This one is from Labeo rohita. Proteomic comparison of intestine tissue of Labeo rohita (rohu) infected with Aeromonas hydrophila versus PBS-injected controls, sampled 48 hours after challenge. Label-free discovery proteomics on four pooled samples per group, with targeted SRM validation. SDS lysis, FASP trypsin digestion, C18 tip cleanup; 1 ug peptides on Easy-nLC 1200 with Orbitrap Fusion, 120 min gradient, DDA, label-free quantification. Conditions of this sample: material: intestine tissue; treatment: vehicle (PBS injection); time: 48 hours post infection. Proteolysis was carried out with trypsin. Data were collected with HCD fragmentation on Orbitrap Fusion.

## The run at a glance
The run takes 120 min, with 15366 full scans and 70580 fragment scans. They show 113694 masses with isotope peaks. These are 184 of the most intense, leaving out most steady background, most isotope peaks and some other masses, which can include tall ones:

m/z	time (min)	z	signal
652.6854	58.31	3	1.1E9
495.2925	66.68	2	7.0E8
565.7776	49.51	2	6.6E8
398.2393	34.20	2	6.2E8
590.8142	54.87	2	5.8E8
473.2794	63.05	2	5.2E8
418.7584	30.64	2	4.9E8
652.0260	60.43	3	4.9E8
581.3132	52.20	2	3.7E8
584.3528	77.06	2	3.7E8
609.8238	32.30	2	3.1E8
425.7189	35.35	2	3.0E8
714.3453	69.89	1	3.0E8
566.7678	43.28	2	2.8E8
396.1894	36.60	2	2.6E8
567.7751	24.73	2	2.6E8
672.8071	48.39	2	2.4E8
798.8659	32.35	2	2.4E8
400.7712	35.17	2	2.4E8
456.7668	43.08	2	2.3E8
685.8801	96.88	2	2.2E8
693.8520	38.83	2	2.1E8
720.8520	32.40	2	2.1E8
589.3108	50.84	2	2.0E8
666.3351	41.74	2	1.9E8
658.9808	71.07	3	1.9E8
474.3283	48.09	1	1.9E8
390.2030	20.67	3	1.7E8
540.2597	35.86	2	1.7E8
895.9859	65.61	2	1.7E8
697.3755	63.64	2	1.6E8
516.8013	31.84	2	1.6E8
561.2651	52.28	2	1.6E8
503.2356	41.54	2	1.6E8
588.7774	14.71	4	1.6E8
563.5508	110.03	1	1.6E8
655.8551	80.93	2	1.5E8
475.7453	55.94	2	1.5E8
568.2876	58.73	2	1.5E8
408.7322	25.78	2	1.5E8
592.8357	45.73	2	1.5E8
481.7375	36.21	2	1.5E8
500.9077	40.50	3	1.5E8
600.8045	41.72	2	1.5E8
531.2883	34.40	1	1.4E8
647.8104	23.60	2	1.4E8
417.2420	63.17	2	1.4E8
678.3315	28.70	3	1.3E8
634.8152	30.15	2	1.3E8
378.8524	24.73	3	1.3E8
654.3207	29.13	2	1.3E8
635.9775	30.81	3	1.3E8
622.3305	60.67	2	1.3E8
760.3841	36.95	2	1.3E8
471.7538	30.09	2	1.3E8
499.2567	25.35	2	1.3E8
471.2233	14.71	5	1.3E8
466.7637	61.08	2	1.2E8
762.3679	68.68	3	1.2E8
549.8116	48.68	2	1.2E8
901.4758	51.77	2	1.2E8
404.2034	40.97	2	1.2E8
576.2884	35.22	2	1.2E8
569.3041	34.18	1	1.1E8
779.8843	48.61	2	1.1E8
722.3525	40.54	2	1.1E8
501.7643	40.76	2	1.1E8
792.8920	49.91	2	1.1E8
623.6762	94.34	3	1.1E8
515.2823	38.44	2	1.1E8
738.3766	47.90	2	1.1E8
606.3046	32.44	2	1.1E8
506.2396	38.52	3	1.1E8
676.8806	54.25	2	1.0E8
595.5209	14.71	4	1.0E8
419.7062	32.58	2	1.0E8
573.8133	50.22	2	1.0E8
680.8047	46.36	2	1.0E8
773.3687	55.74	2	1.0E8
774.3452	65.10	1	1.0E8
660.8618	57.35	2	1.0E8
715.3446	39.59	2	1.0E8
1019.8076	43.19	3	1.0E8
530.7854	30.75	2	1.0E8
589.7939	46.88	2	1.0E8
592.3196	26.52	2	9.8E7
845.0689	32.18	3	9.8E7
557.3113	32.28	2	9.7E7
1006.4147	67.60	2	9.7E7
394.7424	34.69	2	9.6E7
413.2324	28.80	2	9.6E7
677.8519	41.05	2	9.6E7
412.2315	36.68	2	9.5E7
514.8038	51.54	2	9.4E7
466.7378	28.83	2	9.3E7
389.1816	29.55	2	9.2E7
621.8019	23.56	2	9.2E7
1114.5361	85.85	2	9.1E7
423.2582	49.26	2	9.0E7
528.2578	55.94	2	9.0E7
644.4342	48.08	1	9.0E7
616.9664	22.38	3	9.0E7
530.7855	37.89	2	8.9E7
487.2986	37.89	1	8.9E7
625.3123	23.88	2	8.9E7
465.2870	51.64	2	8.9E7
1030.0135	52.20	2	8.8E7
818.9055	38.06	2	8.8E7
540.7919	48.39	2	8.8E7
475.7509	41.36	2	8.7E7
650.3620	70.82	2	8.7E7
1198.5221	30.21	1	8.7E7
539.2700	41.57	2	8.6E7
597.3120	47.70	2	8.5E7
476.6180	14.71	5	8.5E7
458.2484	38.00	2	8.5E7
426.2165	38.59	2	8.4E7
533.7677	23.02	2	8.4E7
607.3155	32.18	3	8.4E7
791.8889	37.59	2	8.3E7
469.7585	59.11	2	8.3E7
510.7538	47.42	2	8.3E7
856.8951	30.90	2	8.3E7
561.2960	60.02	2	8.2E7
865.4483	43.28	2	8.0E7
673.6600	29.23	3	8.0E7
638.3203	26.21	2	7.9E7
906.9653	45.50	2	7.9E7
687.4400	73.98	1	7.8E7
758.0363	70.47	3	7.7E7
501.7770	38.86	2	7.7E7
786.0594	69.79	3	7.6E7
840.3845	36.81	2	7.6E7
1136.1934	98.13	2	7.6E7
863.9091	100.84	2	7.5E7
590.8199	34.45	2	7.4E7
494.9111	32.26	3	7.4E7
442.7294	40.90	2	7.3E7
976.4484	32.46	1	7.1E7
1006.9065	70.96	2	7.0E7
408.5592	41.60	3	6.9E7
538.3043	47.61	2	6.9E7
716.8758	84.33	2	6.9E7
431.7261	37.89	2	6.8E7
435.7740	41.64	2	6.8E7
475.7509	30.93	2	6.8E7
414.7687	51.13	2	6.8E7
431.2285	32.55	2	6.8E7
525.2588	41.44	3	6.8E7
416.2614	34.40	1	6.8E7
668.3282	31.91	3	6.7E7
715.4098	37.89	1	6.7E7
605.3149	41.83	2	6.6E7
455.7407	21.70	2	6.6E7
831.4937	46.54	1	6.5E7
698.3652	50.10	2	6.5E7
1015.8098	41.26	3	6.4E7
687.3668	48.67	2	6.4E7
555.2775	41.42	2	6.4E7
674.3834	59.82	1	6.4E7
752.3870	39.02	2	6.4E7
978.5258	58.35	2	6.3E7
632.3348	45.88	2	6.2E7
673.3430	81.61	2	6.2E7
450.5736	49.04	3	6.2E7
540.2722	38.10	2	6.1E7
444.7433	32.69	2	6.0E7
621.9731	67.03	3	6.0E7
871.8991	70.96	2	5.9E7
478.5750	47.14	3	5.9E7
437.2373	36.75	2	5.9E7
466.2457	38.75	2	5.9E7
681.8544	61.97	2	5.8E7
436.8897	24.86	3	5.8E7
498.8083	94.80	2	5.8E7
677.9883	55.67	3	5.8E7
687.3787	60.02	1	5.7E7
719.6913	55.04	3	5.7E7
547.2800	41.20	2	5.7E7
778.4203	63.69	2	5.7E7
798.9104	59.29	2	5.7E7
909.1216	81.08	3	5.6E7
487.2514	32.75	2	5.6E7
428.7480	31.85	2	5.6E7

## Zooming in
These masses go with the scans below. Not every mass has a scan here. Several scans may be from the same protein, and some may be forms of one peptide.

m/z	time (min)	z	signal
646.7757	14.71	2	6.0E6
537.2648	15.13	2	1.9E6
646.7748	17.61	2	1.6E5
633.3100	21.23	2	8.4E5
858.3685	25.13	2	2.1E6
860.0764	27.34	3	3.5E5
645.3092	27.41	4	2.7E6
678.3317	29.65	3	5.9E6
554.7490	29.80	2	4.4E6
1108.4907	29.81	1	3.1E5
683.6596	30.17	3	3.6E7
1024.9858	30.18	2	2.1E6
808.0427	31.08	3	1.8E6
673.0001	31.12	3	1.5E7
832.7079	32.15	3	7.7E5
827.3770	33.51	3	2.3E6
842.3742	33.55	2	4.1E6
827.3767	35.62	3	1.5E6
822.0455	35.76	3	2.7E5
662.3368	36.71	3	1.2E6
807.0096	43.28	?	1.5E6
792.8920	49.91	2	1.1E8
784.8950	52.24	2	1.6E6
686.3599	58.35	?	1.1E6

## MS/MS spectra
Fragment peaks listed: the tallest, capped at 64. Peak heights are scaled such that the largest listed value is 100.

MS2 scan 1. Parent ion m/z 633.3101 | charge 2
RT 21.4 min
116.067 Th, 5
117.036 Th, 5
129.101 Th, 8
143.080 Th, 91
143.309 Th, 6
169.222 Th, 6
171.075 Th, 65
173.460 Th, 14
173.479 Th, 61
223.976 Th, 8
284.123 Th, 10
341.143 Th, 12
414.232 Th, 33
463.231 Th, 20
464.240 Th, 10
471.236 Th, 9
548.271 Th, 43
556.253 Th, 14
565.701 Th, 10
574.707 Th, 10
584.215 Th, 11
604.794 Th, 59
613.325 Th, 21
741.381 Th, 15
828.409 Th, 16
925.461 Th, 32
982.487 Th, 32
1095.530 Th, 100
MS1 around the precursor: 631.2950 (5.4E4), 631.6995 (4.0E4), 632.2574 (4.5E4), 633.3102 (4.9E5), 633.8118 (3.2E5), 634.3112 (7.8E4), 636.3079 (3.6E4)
Matches:
1. GP[Oxidation]P[Oxidation]GPSGAAGAP[Oxidation]GPK, 70%
2. other, 30%
Protein: Collagen alpha-1(I) chain (H4Q32_010349, A0ABQ8MUG8), if the peptide is right
Assigned peaks: y4 (414.232), y7 (613.325), y9 (741.381), y10 (828.409), y11 (925.461), y12 (982.487), y13 (1095.530), y13++ (548.271), y14++ (604.794), b2 (171.075), b3 (284.123), b4 (341.143), y1-H2O (129.101), a2 (143.080)

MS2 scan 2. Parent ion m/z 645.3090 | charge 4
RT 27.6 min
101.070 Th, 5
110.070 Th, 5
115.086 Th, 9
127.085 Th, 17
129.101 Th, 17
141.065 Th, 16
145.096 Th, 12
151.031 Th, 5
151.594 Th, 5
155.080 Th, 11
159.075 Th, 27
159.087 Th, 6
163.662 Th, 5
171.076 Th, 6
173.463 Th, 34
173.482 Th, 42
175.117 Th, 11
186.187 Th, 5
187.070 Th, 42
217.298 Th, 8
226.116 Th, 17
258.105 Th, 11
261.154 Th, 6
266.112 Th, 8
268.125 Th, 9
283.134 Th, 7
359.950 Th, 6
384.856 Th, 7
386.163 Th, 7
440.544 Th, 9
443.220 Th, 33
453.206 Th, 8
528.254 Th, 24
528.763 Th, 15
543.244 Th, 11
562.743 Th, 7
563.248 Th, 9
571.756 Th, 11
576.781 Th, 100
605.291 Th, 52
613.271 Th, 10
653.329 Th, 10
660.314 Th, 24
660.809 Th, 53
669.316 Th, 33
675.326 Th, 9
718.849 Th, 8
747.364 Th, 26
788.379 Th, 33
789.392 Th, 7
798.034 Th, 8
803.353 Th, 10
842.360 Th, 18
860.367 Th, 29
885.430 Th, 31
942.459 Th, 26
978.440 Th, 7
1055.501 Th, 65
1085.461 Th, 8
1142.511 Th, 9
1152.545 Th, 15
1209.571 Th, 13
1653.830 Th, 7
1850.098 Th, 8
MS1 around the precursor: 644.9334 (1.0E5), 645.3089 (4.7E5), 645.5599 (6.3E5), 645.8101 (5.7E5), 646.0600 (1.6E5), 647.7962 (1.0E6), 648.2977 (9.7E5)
Matches: not identified

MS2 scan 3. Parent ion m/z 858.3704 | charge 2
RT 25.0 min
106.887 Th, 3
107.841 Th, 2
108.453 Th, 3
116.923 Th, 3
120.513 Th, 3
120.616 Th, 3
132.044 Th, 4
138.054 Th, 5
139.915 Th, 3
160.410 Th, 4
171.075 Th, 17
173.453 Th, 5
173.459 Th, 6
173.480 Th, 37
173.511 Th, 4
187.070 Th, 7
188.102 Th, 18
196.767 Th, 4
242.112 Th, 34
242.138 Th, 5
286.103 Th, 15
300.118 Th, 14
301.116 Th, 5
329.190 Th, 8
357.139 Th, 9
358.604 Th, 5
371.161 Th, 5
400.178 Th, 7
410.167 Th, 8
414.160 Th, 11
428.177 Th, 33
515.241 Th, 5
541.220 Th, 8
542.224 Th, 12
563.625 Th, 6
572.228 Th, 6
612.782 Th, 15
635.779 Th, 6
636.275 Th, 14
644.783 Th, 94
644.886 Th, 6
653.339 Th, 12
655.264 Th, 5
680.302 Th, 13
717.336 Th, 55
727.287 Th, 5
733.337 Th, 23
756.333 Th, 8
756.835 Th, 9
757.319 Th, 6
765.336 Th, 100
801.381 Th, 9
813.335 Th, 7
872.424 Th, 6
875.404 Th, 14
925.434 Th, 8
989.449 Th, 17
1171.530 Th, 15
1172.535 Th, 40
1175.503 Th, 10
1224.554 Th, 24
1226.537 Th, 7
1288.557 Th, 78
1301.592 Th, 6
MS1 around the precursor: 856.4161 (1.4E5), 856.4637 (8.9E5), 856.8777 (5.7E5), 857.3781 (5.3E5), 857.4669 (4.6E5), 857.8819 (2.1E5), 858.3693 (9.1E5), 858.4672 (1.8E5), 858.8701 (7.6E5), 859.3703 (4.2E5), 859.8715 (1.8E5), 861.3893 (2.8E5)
Matches:
1. GEP[Oxidation]GAP[Oxidation]GENGTP[Oxidation]GAM[Oxidation]GPR, 75%
2. other, 25%
Protein: Collagen alpha-1(I) chain (H4Q32_010349, A0ABQ8MUG8), if the peptide is right
Assigned peaks: y3 (329.190), y7 (717.336), y9 (875.404), y10 (989.449), y12 (1175.503), y13 (1288.557), y13++ (644.783), y14++ (680.302), y16++ (765.336), b2 (187.070), b3 (300.118), b4 (357.139), b5 (428.177), b6 (541.220), b8 (727.287), y7-CH4SO (653.339), y13-CH4SO (1224.554), y13-CH4SO++ (612.782), y13-H2O++ (635.779), y13-NH3++ (636.275), y16-CH4SO++ (733.337), y16-H2O++ (756.333), b5-H2O (410.167), P[Oxidation]G internal (171.075), P[Oxidation]GA internal (242.112), GEN internal (301.116), P[Oxidation]GEN internal (414.160), P[Oxidation]GENGT internal (572.228), y16-H2O++ iso1 (756.835)

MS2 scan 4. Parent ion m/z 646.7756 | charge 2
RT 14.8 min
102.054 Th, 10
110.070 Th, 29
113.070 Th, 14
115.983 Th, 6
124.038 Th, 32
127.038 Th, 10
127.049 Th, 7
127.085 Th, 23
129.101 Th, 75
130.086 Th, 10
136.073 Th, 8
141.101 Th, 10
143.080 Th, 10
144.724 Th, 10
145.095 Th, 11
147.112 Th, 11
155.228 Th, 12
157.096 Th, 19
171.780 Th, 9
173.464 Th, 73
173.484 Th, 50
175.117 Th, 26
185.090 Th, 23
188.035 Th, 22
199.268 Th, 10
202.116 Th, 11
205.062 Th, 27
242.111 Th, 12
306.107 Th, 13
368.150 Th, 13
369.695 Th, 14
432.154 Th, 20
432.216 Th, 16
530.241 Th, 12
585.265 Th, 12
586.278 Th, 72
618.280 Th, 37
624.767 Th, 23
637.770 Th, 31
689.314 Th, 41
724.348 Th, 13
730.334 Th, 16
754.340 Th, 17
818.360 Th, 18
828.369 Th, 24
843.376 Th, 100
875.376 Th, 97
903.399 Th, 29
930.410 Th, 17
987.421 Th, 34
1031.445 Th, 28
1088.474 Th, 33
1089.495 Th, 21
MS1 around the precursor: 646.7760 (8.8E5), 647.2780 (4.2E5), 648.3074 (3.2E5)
Matches:
1. GM[Oxidation]TGSP[Oxidation]GSP[Oxidation]GPDGK, 70%
2. other, 30%
Protein: Collagen alpha-1(I) chain (H4Q32_010349, A0ABQ8MUG8), if the peptide is right
Assigned peaks: y1 (147.112), y6 (586.278), y8 (730.334), y9 (843.376), y10 (930.410), y11 (987.421), y12 (1088.474), b2 (205.062), b3 (306.107), y1-H2O (129.101), y1-NH3 (130.086), b3-CH4SO (242.111), b5-H2O (432.154), prec-H2O++ (637.770)

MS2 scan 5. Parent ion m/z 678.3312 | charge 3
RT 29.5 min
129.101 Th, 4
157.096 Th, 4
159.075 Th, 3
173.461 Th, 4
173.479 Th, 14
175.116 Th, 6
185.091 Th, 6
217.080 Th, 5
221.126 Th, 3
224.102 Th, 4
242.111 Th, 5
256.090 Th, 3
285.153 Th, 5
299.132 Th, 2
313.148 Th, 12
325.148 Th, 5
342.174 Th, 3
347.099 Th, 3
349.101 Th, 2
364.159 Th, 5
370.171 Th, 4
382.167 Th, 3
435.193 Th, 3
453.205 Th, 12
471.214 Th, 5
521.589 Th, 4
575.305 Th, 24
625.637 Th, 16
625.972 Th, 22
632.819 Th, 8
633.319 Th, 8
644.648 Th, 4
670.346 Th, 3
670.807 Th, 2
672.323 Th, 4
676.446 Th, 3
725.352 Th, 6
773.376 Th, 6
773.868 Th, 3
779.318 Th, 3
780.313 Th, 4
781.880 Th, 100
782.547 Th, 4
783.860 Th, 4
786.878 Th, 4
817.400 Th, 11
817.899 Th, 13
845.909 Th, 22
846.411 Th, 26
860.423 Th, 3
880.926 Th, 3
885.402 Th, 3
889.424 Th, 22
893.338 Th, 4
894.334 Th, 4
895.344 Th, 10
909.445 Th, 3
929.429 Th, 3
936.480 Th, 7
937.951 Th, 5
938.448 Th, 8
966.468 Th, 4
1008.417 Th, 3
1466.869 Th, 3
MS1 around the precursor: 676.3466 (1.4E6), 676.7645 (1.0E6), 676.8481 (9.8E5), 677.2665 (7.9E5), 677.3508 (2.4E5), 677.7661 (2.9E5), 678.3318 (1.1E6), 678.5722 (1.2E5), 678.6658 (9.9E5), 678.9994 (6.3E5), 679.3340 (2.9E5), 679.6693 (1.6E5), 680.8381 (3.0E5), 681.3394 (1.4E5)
Matches:
1. TGPSGAP[Oxidation]GQDGRP[Oxidation]GPP[Oxidation]GPVGAR, 55%
2. other, 45%
Protein: Collagen alpha-1(I) chain (H4Q32_010349, A0ABQ8MUG8), if the peptide is right
Assigned peaks: y1 (175.116), y10 (936.480), y12++ (575.305), y13++ (632.819), y15++ (725.352), y16++ (781.880), y17++ (817.400), y18++ (845.909), y19++ (889.424), y20++ (937.951), y20+++ (625.637), y21++ (966.468), b2 (159.075), b6 (471.214), y20-NH3++ (929.429), b4-H2O (325.148), b5-H2O (382.167), b6-H2O (453.205), b20-H2O++ (885.402), prec-H2O+++ (672.323), VG-CO internal (129.101), VG internal (157.096), PS internal (185.091), GPS-H2O internal (224.102), GPS internal (242.111), P[Oxidation]GQ internal (299.132), PSGA internal (313.148), AP[Oxidation]GQ internal (370.171), y20+++ iso1 (625.972), y13++ iso1 (633.319), y17++ iso1 (817.899), y18++ iso1 (846.411), y20++ iso1 (938.448)

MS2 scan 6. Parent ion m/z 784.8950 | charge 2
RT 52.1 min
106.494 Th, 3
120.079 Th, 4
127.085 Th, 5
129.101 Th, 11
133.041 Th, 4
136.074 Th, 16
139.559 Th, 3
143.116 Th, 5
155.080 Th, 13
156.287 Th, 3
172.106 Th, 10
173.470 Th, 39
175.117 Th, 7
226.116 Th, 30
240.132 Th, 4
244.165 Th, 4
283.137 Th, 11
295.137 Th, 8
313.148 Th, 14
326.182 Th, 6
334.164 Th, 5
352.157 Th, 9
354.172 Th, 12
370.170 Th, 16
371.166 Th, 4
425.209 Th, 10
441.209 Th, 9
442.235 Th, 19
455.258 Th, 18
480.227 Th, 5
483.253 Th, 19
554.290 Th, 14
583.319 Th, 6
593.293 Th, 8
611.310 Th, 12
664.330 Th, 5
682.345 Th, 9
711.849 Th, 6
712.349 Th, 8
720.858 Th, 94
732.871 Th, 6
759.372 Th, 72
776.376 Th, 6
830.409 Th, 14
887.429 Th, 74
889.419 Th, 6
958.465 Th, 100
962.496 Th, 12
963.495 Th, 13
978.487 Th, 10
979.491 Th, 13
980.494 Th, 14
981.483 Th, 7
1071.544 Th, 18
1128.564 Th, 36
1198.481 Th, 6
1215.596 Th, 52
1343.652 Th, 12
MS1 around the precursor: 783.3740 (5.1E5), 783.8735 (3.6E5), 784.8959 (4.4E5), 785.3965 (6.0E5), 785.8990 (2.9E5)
Matches:
1. GAPGASGIAGAP[Oxidation]GFP[Oxidation]GPR, 65%
2. other, 35%
Protein: Collagen alpha-1(I) chain (H4Q32_010349, A0ABQ8MUG8), if the peptide is right
Assigned peaks: y1 (175.117), y4 (442.235), y7 (759.372), y8 (830.409), y9 (887.429), y10 (958.465), y11 (1071.544), y12 (1128.564), y13 (1215.596), y15 (1343.652), y16++ (720.858), b3 (226.116), b4 (283.137), b5 (354.172), b6 (441.209), b8 (611.310), b9 (682.345), y4-NH3 (425.209), y16-H2O++ (711.849), y16-NH3++ (712.349), b8-H2O (593.293), b9-H2O (664.330), a8 (583.319), prec-NH3++ (776.376), PG-CO internal (127.085), PG internal (155.080), PGAS internal (313.148), PGASG internal (370.170), PGASGI internal (483.253), F immonium (120.079)

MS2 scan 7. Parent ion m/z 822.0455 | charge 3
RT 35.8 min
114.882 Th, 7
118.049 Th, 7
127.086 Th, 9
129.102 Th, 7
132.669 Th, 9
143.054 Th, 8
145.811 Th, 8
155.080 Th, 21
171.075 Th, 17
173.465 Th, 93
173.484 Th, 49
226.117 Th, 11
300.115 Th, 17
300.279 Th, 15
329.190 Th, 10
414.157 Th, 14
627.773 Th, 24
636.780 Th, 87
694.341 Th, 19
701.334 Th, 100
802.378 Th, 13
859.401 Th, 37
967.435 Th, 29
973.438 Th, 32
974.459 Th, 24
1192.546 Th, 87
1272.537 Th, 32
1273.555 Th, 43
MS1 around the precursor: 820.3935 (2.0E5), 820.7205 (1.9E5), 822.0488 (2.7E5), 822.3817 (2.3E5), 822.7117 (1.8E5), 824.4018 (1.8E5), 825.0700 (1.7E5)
Matches:
1. GDTGPAGPKGEPGAP[Oxidation]GENGTP[Oxidation]GAMGPR, 35%
2. other, 65%
Protein: Collagen alpha-1(I) chain (H4Q32_010349, A0ABQ8MUG8), if the peptide is right
Assigned peaks: y3 (329.190), y7 (701.334), y8 (802.378), y9 (859.401), y10 (973.438), y13 (1272.537), y13++ (636.780), b11 (967.435), b14 (1192.546), y13-H2O++ (627.773), GP-CO internal (127.086), GP internal (155.080), P[Oxidation]G internal (171.075), GPA internal (226.117), P[Oxidation]GE internal (300.115), P[Oxidation]GEN internal (414.157)

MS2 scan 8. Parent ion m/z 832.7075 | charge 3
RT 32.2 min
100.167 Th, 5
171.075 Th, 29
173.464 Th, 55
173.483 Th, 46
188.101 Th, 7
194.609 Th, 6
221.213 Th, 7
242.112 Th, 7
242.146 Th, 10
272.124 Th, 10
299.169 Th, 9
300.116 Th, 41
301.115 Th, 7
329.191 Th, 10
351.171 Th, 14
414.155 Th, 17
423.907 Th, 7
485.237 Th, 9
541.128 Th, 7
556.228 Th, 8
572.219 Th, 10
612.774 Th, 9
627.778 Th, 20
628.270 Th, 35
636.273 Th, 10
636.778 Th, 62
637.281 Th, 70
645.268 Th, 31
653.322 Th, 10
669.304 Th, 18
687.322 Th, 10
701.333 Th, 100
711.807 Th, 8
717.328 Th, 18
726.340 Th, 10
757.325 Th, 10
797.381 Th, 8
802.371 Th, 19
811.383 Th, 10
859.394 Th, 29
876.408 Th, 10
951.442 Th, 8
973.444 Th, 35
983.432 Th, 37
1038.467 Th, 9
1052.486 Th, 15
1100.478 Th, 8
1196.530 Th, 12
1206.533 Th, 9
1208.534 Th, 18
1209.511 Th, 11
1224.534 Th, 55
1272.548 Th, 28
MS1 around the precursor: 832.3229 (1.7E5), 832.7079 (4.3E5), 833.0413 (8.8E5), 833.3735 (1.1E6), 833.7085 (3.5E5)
Matches:
1. GDTGPAGP[Oxidation]KGEP[Oxidation]GAP[Oxidation]GENGTP[Oxidation]GAMGPR, 20%
2. GDTGP[Oxidation]AGPKGEP[Oxidation]GAP[Oxidation]GENGTP[Oxidation]GAMGPR, 10%
3. other, 70%
Protein: Collagen alpha-1(I) chain (H4Q32_010349, A0ABQ8MUG8), if the peptide is right
Assigned peaks (top candidate): y3 (329.191), y7 (701.333), y7++ (351.171), y8 (802.371), y9 (859.394), y10 (973.444), y13 (1272.548), y13++ (636.778), y16++ (757.325), b7 (556.228), b9 (797.381), b11 (983.432), b14 (1224.534), b14++ (612.774), b15++ (669.304), y13-H2O++ (627.778), y13-NH3++ (628.270), b14-H2O (1206.533), GP[Oxidation] internal (171.075), AGP[Oxidation] internal (242.112), P[Oxidation]K internal (242.146), GTP[Oxidation] internal (272.124), GP[Oxidation]K internal (299.169), GEP[Oxidation] internal (300.116), P[Oxidation]GEN internal (414.155), y13++ iso1 (637.281)

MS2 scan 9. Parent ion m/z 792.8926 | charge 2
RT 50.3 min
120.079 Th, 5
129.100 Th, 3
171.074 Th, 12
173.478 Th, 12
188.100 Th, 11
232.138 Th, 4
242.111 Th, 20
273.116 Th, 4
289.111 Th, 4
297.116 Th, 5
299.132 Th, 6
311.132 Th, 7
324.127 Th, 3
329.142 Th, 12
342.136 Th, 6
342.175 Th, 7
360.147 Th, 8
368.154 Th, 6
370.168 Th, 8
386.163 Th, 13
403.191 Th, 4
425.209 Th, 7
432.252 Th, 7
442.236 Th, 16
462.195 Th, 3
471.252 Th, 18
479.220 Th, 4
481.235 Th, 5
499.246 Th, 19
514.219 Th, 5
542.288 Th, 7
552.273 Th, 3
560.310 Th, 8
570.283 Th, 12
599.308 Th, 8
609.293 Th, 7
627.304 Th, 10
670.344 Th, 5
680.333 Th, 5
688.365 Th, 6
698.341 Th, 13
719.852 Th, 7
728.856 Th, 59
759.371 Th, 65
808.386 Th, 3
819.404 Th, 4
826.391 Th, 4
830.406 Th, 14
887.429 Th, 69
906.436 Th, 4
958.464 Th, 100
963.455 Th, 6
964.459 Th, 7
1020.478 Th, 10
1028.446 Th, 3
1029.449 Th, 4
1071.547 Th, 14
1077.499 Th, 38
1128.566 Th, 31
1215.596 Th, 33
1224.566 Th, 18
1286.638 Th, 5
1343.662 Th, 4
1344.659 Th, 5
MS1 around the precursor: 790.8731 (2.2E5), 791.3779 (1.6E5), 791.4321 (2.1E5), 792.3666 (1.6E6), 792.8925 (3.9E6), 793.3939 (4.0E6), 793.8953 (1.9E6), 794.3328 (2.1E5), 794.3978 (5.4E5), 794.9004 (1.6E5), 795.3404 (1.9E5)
Matches:
1. GAP[Oxidation]GASGIAGAP[Oxidation]GFP[Oxidation]GPR, 70%
2. other, 30%
Protein: Collagen alpha-1(I) chain (H4Q32_010349, A0ABQ8MUG8), if the peptide is right
Assigned peaks: y4 (442.236), y7 (759.371), y8 (830.406), y9 (887.429), y10 (958.464), y11 (1071.547), y12 (1128.566), y13 (1215.596), y14 (1286.638), y15 (1343.662), y16++ (728.856), b3 (242.111), b4 (299.132), b5 (370.168), b7 (514.219), b8 (627.304), b9 (698.341), b11 (826.391), y4-NH3 (425.209), y16-H2O++ (719.852), b8-H2O (609.293), b9-H2O (680.333), b11-H2O (808.386), a5 (342.175), a8 (599.308), a9 (670.344), P[Oxidation]G internal (171.074), GASG internal (273.116), P[Oxidation]GAS internal (329.142), P[Oxidation]GASG internal (386.163), P[Oxidation]GASGI internal (499.246), F immonium (120.079), y15 iso1 (1344.659)

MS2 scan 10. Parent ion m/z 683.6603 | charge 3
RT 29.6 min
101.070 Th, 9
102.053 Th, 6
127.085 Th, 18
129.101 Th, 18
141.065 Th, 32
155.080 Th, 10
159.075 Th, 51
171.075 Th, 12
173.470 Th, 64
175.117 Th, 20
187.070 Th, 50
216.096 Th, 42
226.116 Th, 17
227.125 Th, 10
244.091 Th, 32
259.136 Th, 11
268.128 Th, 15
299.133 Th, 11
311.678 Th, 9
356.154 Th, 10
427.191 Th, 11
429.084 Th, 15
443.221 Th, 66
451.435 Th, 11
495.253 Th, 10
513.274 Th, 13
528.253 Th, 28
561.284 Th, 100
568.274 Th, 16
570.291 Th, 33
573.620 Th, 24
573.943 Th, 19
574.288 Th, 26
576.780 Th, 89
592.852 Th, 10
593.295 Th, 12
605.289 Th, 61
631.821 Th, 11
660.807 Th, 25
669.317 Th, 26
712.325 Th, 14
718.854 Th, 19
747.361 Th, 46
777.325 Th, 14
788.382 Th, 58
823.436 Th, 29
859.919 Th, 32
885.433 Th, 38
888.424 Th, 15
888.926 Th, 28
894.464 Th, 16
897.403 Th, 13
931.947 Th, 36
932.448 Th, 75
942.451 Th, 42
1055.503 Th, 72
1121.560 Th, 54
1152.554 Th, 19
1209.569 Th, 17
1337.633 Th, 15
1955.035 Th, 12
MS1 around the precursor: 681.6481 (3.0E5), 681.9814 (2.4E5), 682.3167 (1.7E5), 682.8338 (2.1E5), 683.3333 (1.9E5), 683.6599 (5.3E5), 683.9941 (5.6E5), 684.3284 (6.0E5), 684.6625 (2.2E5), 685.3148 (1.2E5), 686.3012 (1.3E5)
Matches:
1. GESGPQGVQGPP[Oxidation]GPP[Oxidation]GEEGKR, 75%
2. other, 25%
Protein: Collagen alpha-1(I) chain (H4Q32_010349, A0ABQ8MUG8), if the peptide is right
Assigned peaks: y1 (175.117), y7 (788.382), y8 (885.433), y8++ (443.221), y9 (942.451), y10 (1055.503), y10++ (528.253), y11 (1152.554), y11++ (576.780), y12 (1209.569), y12++ (605.289), y13 (1337.633), y13++ (669.317), y14++ (718.854), y15++ (747.361), y17++ (859.919), y18++ (888.424), y19++ (931.947), b2 (187.070), b8 (712.325), b10 (897.403), y11-NH3++ (568.274), y13-NH3++ (660.807), a2 (159.075), GP-CO internal (127.085), GP internal (155.080), P[Oxidation]G internal (171.075), PQ internal (226.116), GPP[Oxidation] internal (268.128), Q immonium (101.070), E immonium (102.053), y18++ iso1 (888.926), y19++ iso1 (932.448)

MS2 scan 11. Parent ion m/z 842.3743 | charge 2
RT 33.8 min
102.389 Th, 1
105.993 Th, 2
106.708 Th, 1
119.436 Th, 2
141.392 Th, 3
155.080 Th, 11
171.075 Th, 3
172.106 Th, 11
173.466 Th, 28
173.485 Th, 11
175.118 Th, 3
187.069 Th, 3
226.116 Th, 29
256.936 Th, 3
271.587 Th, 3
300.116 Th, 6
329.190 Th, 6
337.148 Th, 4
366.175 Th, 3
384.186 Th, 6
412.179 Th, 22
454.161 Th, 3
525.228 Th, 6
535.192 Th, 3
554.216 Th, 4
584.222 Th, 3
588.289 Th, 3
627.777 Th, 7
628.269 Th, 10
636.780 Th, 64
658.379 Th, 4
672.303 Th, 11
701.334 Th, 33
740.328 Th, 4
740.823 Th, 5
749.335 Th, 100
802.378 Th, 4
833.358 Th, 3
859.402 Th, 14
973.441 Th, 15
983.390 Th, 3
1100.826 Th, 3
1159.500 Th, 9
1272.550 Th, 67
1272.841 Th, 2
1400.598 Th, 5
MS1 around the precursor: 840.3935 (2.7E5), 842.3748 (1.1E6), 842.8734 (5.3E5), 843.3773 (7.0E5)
Matches:
1. GEPGAP[Oxidation]GENGTP[Oxidation]GAMGPR, 90%
Protein: Collagen alpha-1(I) chain (H4Q32_010349, A0ABQ8MUG8)
Assigned peaks: y1 (175.118), y3 (329.190), y6 (588.289), y7 (701.334), y8 (802.378), y9 (859.402), y10 (973.441), y12 (1159.500), y13 (1272.550), y13++ (636.780), y14++ (672.303), y15 (1400.598), y16++ (749.335), b2 (187.069), b5 (412.179), b6 (525.228), b11 (983.390), y13-H2O++ (627.777), y13-NH3++ (628.269), y16-H2O++ (740.328), y16-NH3++ (740.823), a5 (384.186), prec-H2O++ (833.358), PG internal (155.080), P[Oxidation]G internal (171.075), PGA internal (226.116), P[Oxidation]GE internal (300.116)

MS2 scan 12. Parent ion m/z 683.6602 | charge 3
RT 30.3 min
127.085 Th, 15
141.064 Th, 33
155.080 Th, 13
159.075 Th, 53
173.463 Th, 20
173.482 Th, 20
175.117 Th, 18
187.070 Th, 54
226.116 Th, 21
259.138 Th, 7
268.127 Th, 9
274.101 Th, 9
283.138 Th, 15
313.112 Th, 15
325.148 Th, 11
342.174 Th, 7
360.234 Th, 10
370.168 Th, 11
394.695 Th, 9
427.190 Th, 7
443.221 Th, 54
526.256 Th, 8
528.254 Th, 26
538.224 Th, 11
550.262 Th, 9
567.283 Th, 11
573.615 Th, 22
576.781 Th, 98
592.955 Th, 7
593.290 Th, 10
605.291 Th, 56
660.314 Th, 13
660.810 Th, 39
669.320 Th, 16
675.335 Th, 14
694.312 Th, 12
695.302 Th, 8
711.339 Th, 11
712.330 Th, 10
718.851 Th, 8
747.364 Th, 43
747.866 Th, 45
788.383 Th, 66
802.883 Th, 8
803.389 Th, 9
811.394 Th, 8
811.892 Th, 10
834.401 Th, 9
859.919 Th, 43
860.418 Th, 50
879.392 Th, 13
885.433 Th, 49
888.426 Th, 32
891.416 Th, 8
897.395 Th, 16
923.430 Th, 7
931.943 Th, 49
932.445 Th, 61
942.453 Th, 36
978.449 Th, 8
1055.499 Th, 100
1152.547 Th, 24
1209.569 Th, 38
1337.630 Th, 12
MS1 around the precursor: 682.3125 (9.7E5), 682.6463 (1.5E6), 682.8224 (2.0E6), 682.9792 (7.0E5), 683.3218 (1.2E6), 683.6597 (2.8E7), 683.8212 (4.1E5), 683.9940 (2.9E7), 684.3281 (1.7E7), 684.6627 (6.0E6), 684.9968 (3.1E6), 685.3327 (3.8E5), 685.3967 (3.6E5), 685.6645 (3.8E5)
Matches:
1. GESGPQGVQGPP[Oxidation]GPP[Oxidation]GEEGKR, 90%
Protein: Collagen alpha-1(I) chain (H4Q32_010349, A0ABQ8MUG8)
Assigned peaks: y1 (175.117), y3 (360.234), y6 (675.335), y7 (788.383), y7++ (394.695), y8 (885.433), y8++ (443.221), y9 (942.453), y10 (1055.499), y10++ (528.254), y11 (1152.547), y11++ (576.781), y12 (1209.569), y12++ (605.291), y13 (1337.630), y13++ (669.320), y14++ (718.851), y15++ (747.364), y16++ (811.394), y17++ (859.919), y18++ (888.426), y19++ (931.943), b2 (187.070), b3 (274.101), b10 (897.395), y13-H2O++ (660.314), y13-NH3++ (660.810), y16-NH3++ (802.883), y19-NH3++ (923.430), b4-H2O (313.112), b6-H2O (538.224), b8-H2O (694.312), b10-H2O (879.392), a2 (159.075), GP-CO internal (127.085), GP internal (155.080), PQ internal (226.116), GPP[Oxidation] internal (268.127), GPQ internal (283.138), GPP[Oxidation]G internal (325.148), GVQG internal (342.174), SGPQ internal (370.168), PQGVQG internal (567.283), y15++ iso1 (747.866), y16-NH3++ iso1 (803.389), y16++ iso1 (811.892), y17++ iso1 (860.418), y19++ iso1 (932.445)

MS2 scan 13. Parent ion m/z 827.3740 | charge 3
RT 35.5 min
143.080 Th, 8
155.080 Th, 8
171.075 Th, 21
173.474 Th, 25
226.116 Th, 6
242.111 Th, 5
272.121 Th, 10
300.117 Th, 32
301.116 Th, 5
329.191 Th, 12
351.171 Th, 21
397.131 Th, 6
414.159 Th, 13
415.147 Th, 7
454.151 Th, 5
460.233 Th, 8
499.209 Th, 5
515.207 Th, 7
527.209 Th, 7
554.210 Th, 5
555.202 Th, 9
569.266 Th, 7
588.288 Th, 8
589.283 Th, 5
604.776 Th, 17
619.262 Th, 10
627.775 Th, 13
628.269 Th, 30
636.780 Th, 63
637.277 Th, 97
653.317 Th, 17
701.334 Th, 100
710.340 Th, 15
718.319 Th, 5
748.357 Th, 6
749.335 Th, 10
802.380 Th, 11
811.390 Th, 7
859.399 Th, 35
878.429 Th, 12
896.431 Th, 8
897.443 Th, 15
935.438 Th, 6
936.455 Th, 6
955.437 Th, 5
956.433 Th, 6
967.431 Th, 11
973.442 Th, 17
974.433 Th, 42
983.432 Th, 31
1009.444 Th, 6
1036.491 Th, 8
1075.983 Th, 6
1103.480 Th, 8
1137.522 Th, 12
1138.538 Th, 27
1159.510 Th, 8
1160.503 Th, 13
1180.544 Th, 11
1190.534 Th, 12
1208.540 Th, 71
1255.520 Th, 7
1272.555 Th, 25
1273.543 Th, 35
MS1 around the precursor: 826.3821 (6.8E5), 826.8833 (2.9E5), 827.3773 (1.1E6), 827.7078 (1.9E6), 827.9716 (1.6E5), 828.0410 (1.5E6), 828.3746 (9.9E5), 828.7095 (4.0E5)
Matches:
1. GDTGP[Oxidation]AGPKGEPGAP[Oxidation]GENGTP[Oxidation]GAMGPR, 30%
2. other, 70%
Protein: Collagen alpha-1(I) chain (H4Q32_010349, A0ABQ8MUG8), if the peptide is right
Assigned peaks: y3 (329.191), y4 (460.233), y6 (588.288), y7 (701.334), y7++ (351.171), y8 (802.380), y9 (859.399), y10 (973.442), y12 (1159.510), y13 (1272.555), y13++ (636.780), y16++ (749.335), b6 (515.207), b11 (983.432), b13 (1137.522), b13++ (569.266), b14 (1208.540), b14++ (604.776), y10-H2O (955.437), y13-NH3 (1255.520), y13-H2O++ (627.775), y13-NH3++ (628.269), y21-H2O++ (974.433), b7-H2O (554.210), b14-H2O (1190.534), a14 (1180.544), GP[Oxidation]-CO internal (143.080), GP internal (155.080), GP[Oxidation] internal (171.075), AGP internal (226.116), GP[Oxidation]A internal (242.111), TGP[Oxidation] internal (272.121), P[Oxidation]GE internal (300.117), P[Oxidation]GEN internal (414.159), y13++ iso1 (637.277), y10-H2O iso1 (956.433)

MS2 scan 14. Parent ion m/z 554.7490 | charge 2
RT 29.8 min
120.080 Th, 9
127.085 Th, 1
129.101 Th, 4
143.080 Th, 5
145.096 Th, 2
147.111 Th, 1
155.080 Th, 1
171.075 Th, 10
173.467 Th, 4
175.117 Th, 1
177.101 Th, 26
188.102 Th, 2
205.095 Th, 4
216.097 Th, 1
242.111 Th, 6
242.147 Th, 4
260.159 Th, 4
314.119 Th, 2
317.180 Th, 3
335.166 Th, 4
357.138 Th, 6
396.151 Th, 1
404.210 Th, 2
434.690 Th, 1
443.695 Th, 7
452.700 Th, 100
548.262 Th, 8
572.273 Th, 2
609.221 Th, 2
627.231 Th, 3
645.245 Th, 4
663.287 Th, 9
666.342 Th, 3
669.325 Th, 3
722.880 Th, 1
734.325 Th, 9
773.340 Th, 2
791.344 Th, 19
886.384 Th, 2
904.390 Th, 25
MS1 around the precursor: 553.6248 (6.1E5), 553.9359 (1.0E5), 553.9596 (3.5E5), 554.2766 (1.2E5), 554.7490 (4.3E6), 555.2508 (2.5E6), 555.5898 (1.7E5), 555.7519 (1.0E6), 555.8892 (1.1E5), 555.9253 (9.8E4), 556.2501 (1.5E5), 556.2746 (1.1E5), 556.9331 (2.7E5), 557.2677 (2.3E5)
Matches:
1. GFP[Oxidation]GADGSSGP[Oxidation]K, 90%
Protein: Collagen alpha-1(I) chain (H4Q32_010349, A0ABQ8MUG8)
Assigned peaks: y1 (147.111), y2 (260.159), y3 (317.180), y4 (404.210), y6 (548.262), y7 (663.287), y8 (734.325), y9 (791.344), y10 (904.390), y10++ (452.700), b2 (205.095), y1-H2O (129.101), y2-H2O (242.147), y9-H2O (773.340), y10-H2O (886.384), y10-H2O++ (443.695), a2 (177.101), P[Oxidation]G-CO internal (143.080), P[Oxidation]G internal (171.075), P[Oxidation]GA internal (242.111), P[Oxidation]GAD internal (357.138), F immonium (120.080)

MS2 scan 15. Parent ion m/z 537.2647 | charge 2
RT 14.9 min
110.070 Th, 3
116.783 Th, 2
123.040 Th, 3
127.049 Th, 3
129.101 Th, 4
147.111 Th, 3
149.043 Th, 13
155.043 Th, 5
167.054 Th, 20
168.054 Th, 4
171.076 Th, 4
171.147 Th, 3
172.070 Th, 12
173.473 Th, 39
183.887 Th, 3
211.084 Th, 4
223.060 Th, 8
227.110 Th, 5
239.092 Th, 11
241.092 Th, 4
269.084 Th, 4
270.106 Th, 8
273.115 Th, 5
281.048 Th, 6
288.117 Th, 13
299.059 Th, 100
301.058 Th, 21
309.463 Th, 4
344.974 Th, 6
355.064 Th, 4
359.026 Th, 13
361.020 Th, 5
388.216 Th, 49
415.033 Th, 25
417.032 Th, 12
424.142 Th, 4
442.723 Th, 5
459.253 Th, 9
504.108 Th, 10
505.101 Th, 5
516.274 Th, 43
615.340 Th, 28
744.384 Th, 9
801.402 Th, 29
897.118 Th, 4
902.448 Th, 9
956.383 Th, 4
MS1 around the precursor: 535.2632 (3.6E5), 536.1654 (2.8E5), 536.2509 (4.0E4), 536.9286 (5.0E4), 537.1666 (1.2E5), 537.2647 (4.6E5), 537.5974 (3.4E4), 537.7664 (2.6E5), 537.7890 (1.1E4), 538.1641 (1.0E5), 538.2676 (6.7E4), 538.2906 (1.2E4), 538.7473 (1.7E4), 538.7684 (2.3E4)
Matches:
1. GNTGEVGAP[Oxidation]GAK, 70%
2. other, 30%
Protein: Collagen alpha-1(I) chain (H4Q32_010349, A0ABQ8MUG8), if the peptide is right
Assigned peaks: y1 (147.111), y4 (388.216), y5 (459.253), y6 (516.274), y7 (615.340), y8 (744.384), y9 (801.402), y10 (902.448), b2 (172.070), b3 (273.115), y1-H2O (129.101), y10-H2O++ (442.723), b2-NH3 (155.043), TGE-H2O internal (270.106), TGE internal (288.117)

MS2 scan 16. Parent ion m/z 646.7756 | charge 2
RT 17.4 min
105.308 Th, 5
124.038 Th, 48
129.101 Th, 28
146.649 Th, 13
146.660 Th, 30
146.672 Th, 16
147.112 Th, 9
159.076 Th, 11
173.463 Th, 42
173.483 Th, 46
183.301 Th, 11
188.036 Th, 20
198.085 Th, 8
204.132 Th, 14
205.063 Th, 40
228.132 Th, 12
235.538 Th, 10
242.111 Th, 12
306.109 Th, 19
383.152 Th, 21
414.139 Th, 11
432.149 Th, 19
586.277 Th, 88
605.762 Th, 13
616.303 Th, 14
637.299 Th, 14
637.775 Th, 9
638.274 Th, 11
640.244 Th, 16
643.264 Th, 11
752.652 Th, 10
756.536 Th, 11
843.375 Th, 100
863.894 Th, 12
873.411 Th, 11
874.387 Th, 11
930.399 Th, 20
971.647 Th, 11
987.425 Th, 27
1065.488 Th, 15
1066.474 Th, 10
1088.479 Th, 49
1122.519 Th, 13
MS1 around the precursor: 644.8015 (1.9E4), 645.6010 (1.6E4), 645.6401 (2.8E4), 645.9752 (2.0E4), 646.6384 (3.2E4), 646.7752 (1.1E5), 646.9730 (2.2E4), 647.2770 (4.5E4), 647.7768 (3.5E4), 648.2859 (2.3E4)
Matches:
1. GM[Oxidation]TGSP[Oxidation]GSP[Oxidation]GPDGK, 65%
2. other, 35%
Protein: Collagen alpha-1(I) chain (H4Q32_010349, A0ABQ8MUG8), if the peptide is right
Assigned peaks: y1 (147.112), y2 (204.132), y6 (586.277), y9 (843.375), y10 (930.399), y11 (987.425), y12 (1088.479), b2 (205.063), b3 (306.109), y1-H2O (129.101), b3-CH4SO (242.111), b5-H2O (432.149), b8-CH4SO (643.264), TG internal (159.076), P[Oxidation]GPD internal (383.152)

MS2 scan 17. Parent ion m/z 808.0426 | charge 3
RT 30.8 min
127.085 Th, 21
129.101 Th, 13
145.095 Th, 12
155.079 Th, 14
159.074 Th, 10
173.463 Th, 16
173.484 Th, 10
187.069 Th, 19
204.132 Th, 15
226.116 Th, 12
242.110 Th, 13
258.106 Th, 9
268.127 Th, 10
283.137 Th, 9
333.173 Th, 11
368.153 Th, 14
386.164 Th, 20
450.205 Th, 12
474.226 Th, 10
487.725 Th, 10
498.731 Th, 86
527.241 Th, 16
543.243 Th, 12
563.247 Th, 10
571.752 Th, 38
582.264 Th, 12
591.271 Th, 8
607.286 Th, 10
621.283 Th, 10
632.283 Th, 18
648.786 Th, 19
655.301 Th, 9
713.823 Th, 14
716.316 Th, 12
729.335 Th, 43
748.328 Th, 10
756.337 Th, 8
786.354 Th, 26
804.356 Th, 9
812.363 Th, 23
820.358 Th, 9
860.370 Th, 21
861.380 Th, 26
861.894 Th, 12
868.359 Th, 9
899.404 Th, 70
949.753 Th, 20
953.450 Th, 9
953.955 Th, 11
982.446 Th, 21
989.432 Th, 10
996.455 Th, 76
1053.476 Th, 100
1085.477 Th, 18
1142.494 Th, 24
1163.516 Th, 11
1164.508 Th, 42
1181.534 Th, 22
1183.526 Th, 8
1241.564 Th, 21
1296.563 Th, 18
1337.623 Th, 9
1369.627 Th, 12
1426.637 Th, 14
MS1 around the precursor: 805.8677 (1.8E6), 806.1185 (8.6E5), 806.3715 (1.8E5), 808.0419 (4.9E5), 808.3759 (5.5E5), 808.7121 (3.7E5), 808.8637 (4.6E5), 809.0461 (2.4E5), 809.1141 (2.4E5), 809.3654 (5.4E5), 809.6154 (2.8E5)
Matches: no peptide assigned

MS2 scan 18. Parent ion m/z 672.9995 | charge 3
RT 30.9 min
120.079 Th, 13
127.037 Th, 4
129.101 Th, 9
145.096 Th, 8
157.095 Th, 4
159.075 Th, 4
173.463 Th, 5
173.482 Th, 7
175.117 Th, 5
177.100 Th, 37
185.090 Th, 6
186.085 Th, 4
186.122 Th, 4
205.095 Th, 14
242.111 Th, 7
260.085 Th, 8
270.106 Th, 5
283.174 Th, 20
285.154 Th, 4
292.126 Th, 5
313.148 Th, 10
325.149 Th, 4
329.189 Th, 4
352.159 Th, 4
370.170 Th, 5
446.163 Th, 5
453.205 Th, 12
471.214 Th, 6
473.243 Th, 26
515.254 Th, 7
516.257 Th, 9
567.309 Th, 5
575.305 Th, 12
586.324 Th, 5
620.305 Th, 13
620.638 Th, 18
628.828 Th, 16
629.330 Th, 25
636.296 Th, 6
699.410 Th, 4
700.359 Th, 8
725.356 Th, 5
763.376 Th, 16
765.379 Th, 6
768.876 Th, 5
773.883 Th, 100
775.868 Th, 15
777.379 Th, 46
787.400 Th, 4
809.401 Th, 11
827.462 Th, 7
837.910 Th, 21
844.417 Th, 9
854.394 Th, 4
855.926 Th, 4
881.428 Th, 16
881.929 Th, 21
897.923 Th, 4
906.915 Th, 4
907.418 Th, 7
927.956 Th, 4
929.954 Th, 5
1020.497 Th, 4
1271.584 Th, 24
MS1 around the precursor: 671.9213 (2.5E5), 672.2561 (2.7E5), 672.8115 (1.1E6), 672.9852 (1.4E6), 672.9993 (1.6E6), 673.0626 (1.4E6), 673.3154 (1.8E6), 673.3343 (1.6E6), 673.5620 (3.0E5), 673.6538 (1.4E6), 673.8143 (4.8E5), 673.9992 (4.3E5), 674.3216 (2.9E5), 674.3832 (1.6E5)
Matches: no reliable match

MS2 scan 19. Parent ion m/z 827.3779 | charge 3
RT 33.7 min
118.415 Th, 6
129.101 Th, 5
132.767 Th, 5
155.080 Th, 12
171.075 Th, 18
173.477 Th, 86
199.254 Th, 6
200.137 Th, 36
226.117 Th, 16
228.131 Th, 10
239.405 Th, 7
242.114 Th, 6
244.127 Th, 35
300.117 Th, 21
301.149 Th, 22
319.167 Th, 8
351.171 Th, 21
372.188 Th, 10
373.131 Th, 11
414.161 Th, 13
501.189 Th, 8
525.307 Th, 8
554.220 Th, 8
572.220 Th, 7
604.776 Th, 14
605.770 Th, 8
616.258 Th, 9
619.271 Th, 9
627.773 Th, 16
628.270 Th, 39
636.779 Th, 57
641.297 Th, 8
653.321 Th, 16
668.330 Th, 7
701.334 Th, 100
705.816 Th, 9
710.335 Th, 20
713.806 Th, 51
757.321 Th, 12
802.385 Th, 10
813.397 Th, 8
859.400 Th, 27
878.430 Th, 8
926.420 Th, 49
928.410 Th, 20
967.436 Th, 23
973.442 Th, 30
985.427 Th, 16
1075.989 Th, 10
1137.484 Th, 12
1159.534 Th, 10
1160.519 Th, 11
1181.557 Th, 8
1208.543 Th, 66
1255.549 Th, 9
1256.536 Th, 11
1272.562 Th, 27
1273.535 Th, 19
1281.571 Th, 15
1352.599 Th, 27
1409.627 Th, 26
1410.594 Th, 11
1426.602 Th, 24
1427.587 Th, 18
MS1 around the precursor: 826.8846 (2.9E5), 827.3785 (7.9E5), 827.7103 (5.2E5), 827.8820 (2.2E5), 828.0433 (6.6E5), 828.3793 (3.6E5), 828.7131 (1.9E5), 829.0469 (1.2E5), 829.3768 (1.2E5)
Matches:
1. GDTGPAGPKGEP[Oxidation]GAP[Oxidation]GENGTP[Oxidation]GAMGPR, 30%
2. GDTGPAGPKGEP[Oxidation]GAP[Oxidation]GENGTPGAM[Oxidation]GPR, 5%
3. other, 65%
Protein: Collagen alpha-1(I) chain (H4Q32_010349, A0ABQ8MUG8), if the peptide is right
Assigned peaks (top candidate): y7 (701.334), y7++ (351.171), y8 (802.385), y9 (859.400), y10 (973.442), y13 (1272.562), y13++ (636.779), b11 (967.436), b14 (1208.543), b14++ (604.776), y13-H2O++ (627.773), y13-NH3++ (628.270), GPA internal (226.117), P[Oxidation]GA internal (242.114), GEP[Oxidation] internal (300.117), P[Oxidation]GEN internal (414.161)

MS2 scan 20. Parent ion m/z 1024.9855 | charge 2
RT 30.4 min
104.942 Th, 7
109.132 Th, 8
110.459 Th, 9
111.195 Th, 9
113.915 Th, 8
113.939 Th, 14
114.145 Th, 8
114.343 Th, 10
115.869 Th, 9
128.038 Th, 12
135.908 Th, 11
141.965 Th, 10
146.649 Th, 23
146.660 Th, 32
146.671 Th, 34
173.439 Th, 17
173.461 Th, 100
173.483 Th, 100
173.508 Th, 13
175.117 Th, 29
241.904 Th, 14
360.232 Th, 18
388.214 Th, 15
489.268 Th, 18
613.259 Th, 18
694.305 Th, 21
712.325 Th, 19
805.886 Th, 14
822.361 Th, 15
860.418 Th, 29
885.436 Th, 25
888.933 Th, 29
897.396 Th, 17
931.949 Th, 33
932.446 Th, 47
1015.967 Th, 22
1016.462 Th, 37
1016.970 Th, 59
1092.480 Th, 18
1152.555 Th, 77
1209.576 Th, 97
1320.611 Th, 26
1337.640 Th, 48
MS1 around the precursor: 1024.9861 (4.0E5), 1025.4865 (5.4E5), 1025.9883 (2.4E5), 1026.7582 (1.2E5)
Matches:
1. GESGPQGVQGPP[Oxidation]GPP[Oxidation]GEEGKR, 35%
2. other, 65%
Protein: Collagen alpha-1(I) chain (H4Q32_010349, A0ABQ8MUG8), if the peptide is right
Assigned peaks: y1 (175.117), y3 (360.232), y4 (489.268), y8 (885.436), y11 (1152.555), y12 (1209.576), y13 (1337.640), y19++ (931.949), b7 (613.259), b8 (712.325), b10 (897.396), y13-NH3 (1320.611), b8-H2O (694.305), b9-H2O (822.361), prec-H2O++ (1015.967), prec-NH3++ (1016.462), y19++ iso1 (932.446), prec-NH3++ iso1 (1016.970)

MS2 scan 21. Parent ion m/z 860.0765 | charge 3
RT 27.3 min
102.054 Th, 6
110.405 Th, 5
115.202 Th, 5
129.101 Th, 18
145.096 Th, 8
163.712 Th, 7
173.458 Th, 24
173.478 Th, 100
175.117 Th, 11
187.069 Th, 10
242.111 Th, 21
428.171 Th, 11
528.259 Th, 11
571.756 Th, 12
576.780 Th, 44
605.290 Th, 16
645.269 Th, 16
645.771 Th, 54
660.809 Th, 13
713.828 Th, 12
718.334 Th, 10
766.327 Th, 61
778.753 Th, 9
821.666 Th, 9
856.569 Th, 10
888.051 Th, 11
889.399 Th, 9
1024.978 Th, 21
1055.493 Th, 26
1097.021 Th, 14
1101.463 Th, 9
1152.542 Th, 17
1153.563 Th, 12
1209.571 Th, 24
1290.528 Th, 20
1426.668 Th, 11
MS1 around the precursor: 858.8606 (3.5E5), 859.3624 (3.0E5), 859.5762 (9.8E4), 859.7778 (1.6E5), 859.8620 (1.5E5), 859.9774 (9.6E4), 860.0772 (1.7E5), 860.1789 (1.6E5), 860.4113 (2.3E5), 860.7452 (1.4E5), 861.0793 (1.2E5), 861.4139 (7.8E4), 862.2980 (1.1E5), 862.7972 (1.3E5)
Matches:
1. GEAGAKGESGP[Oxidation]QGVQGPP[Oxidation]GPP[Oxidation]GEEGKR, 35%
2. other, 65%
Protein: Collagen alpha-1(I) chain (H4Q32_010349, A0ABQ8MUG8), if the peptide is right
Assigned peaks: y1 (175.117), y10 (1055.493), y10++ (528.259), y11 (1152.542), y11++ (576.780), y12 (1209.571), y12++ (605.290), y22++ (1097.021), b2 (187.069), b13++ (571.756), b16 (1426.668), b16++ (713.828), y13-NH3++ (660.809), b24-NH3++ (1101.463), E immonium (102.054)

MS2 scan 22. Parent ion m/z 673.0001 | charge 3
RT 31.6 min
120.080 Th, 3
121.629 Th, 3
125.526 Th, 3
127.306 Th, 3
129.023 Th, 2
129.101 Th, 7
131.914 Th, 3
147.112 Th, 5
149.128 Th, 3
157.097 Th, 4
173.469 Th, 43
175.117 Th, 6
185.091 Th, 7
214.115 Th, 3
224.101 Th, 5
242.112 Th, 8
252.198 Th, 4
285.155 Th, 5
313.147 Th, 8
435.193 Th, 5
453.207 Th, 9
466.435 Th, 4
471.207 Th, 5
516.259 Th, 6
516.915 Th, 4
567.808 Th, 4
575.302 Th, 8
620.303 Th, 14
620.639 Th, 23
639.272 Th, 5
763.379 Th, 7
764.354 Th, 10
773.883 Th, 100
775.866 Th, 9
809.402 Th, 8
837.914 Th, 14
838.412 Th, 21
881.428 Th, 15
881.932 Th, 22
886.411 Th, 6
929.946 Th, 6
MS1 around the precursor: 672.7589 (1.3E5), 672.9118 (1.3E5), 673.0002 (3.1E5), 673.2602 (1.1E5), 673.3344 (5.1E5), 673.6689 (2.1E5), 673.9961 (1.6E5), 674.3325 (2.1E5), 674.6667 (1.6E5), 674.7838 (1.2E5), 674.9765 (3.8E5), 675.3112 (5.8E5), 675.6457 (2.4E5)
Matches:
1. TGPSGAPGQDGRP[Oxidation]GPP[Oxidation]GPVGAR, 30%
2. other, 70%
Protein: Collagen alpha-1(I) chain (H4Q32_010349, A0ABQ8MUG8), if the peptide is right
Assigned peaks: y1 (175.117), y12++ (575.302), y16++ (773.883), y17++ (809.402), y18++ (837.914), y19++ (881.428), y20++ (929.946), y20+++ (620.303), b20++ (886.411), b6-H2O (453.207), VG-CO internal (129.101), VG internal (157.097), PS internal (185.091), GPS-H2O internal (224.101), GPS internal (242.112), PSGA internal (313.147), y20+++ iso1 (620.639), y18++ iso1 (838.412), y19++ iso1 (881.932)

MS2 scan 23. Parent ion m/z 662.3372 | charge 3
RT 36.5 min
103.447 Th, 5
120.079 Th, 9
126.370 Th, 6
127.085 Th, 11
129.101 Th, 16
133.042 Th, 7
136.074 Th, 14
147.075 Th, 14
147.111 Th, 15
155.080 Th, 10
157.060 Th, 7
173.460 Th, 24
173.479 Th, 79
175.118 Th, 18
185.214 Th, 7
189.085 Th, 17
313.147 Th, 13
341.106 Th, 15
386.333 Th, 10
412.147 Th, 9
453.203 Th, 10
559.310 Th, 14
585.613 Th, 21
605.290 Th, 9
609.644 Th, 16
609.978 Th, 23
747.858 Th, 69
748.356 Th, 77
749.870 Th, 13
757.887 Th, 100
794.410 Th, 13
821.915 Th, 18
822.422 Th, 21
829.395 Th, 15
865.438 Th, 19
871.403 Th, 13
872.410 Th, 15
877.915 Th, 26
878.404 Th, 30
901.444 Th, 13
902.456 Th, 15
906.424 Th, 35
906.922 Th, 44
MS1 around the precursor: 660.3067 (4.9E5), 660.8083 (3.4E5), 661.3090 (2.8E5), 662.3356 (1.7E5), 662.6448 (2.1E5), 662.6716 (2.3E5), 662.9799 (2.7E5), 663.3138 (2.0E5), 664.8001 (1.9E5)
Matches:
1. TGPSGAPGQDGRPGPPGPVGAR, 60%
2. other, 40%
Protein: Collagen alpha-1(I) chain (H4Q32_010349, A0ABQ8MUG8), if the peptide is right
Assigned peaks: y1 (175.118), y12++ (559.310), y16++ (757.887), y18++ (821.915), y19++ (865.438), y20+++ (609.644), b6-H2O (453.203), y20+++ iso1 (609.978), y18++ iso1 (822.422)

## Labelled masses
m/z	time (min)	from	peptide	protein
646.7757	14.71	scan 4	GM[Oxidation]TGSP[Oxidation]GSP[Oxidation]GPDGK (uncertain)	Collagen alpha-1(I) chain (A0ABQ8MUG8), if the peptide is right
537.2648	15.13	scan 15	GNTGEVGAP[Oxidation]GAK (uncertain)	Collagen alpha-1(I) chain (A0ABQ8MUG8), if the peptide is right
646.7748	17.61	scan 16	GM[Oxidation]TGSP[Oxidation]GSP[Oxidation]GPDGK (uncertain)	Collagen alpha-1(I) chain (A0ABQ8MUG8), if the peptide is right
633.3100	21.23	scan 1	GP[Oxidation]P[Oxidation]GPSGAAGAP[Oxidation]GPK (uncertain)	Collagen alpha-1(I) chain (A0ABQ8MUG8), if the peptide is right
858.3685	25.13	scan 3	GEP[Oxidation]GAP[Oxidation]GENGTP[Oxidation]GAM[Oxidation]GPR (uncertain)	Collagen alpha-1(I) chain (A0ABQ8MUG8), if the peptide is right
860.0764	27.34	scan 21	GEAGAKGESGP[Oxidation]QGVQGPP[Oxidation]GPP[Oxidation]GEEGKR (only a guess)	Collagen alpha-1(I) chain (A0ABQ8MUG8), if the peptide is right
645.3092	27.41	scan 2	no label	-
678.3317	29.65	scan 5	TGPSGAP[Oxidation]GQDGRP[Oxidation]GPP[Oxidation]GPVGAR (uncertain)	Collagen alpha-1(I) chain (A0ABQ8MUG8), if the peptide is right
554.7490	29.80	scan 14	GFP[Oxidation]GADGSSGP[Oxidation]K	Collagen alpha-1(I) chain (A0ABQ8MUG8)
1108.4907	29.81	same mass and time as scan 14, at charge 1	GFP[Oxidation]GADGSSGP[Oxidation]K	Collagen alpha-1(I) chain (A0ABQ8MUG8)
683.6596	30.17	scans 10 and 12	GESGPQGVQGPP[Oxidation]GPP[Oxidation]GEEGKR	Collagen alpha-1(I) chain (A0ABQ8MUG8)
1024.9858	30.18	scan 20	GESGPQGVQGPP[Oxidation]GPP[Oxidation]GEEGKR (only a guess)	Collagen alpha-1(I) chain (A0ABQ8MUG8), if the peptide is right
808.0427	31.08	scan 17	no label	-
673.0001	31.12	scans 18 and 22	TGPSGAPGQDGRP[Oxidation]GPP[Oxidation]GPVGAR (only a guess)	Collagen alpha-1(I) chain (A0ABQ8MUG8), if the peptide is right
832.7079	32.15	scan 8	GDTGPAGP[Oxidation]KGEP[Oxidation]GAP[Oxidation]GENGTP[Oxidation]GAMGPR (only a guess)	Collagen alpha-1(I) chain (A0ABQ8MUG8), if the peptide is right
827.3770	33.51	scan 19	GDTGPAGPKGEP[Oxidation]GAP[Oxidation]GENGTP[Oxidation]GAMGPR (only a guess)	Collagen alpha-1(I) chain (A0ABQ8MUG8), if the peptide is right
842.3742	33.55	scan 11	GEPGAP[Oxidation]GENGTP[Oxidation]GAMGPR	Collagen alpha-1(I) chain (A0ABQ8MUG8)
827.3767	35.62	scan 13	GDTGP[Oxidation]AGPKGEPGAP[Oxidation]GENGTP[Oxidation]GAMGPR (only a guess)	Collagen alpha-1(I) chain (A0ABQ8MUG8), if the peptide is right
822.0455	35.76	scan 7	GDTGPAGPKGEPGAP[Oxidation]GENGTP[Oxidation]GAMGPR (only a guess)	Collagen alpha-1(I) chain (A0ABQ8MUG8), if the peptide is right
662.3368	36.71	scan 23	TGPSGAPGQDGRPGPPGPVGAR (uncertain)	Collagen alpha-1(I) chain (A0ABQ8MUG8), if the peptide is right
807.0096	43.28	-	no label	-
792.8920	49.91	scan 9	GAP[Oxidation]GASGIAGAP[Oxidation]GFP[Oxidation]GPR (uncertain)	Collagen alpha-1(I) chain (A0ABQ8MUG8), if the peptide is right
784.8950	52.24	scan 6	GAPGASGIAGAP[Oxidation]GFP[Oxidation]GPR (uncertain)	Collagen alpha-1(I) chain (A0ABQ8MUG8), if the peptide is right
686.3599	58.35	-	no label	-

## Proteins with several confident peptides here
- Scans 11, 12 and 14: 3 peptides of Collagen alpha-1(I) chain (H4Q32_010349, A0ABQ8MUG8). These scans cover residues 272-289, 434-454 and 479-490 of its 1462 residues. Scans 1, 3, 4, 5, 6, 7, 8, 9, 10, 13, 15, 16, 19, 20, 21, 22 and 23 may belong here too.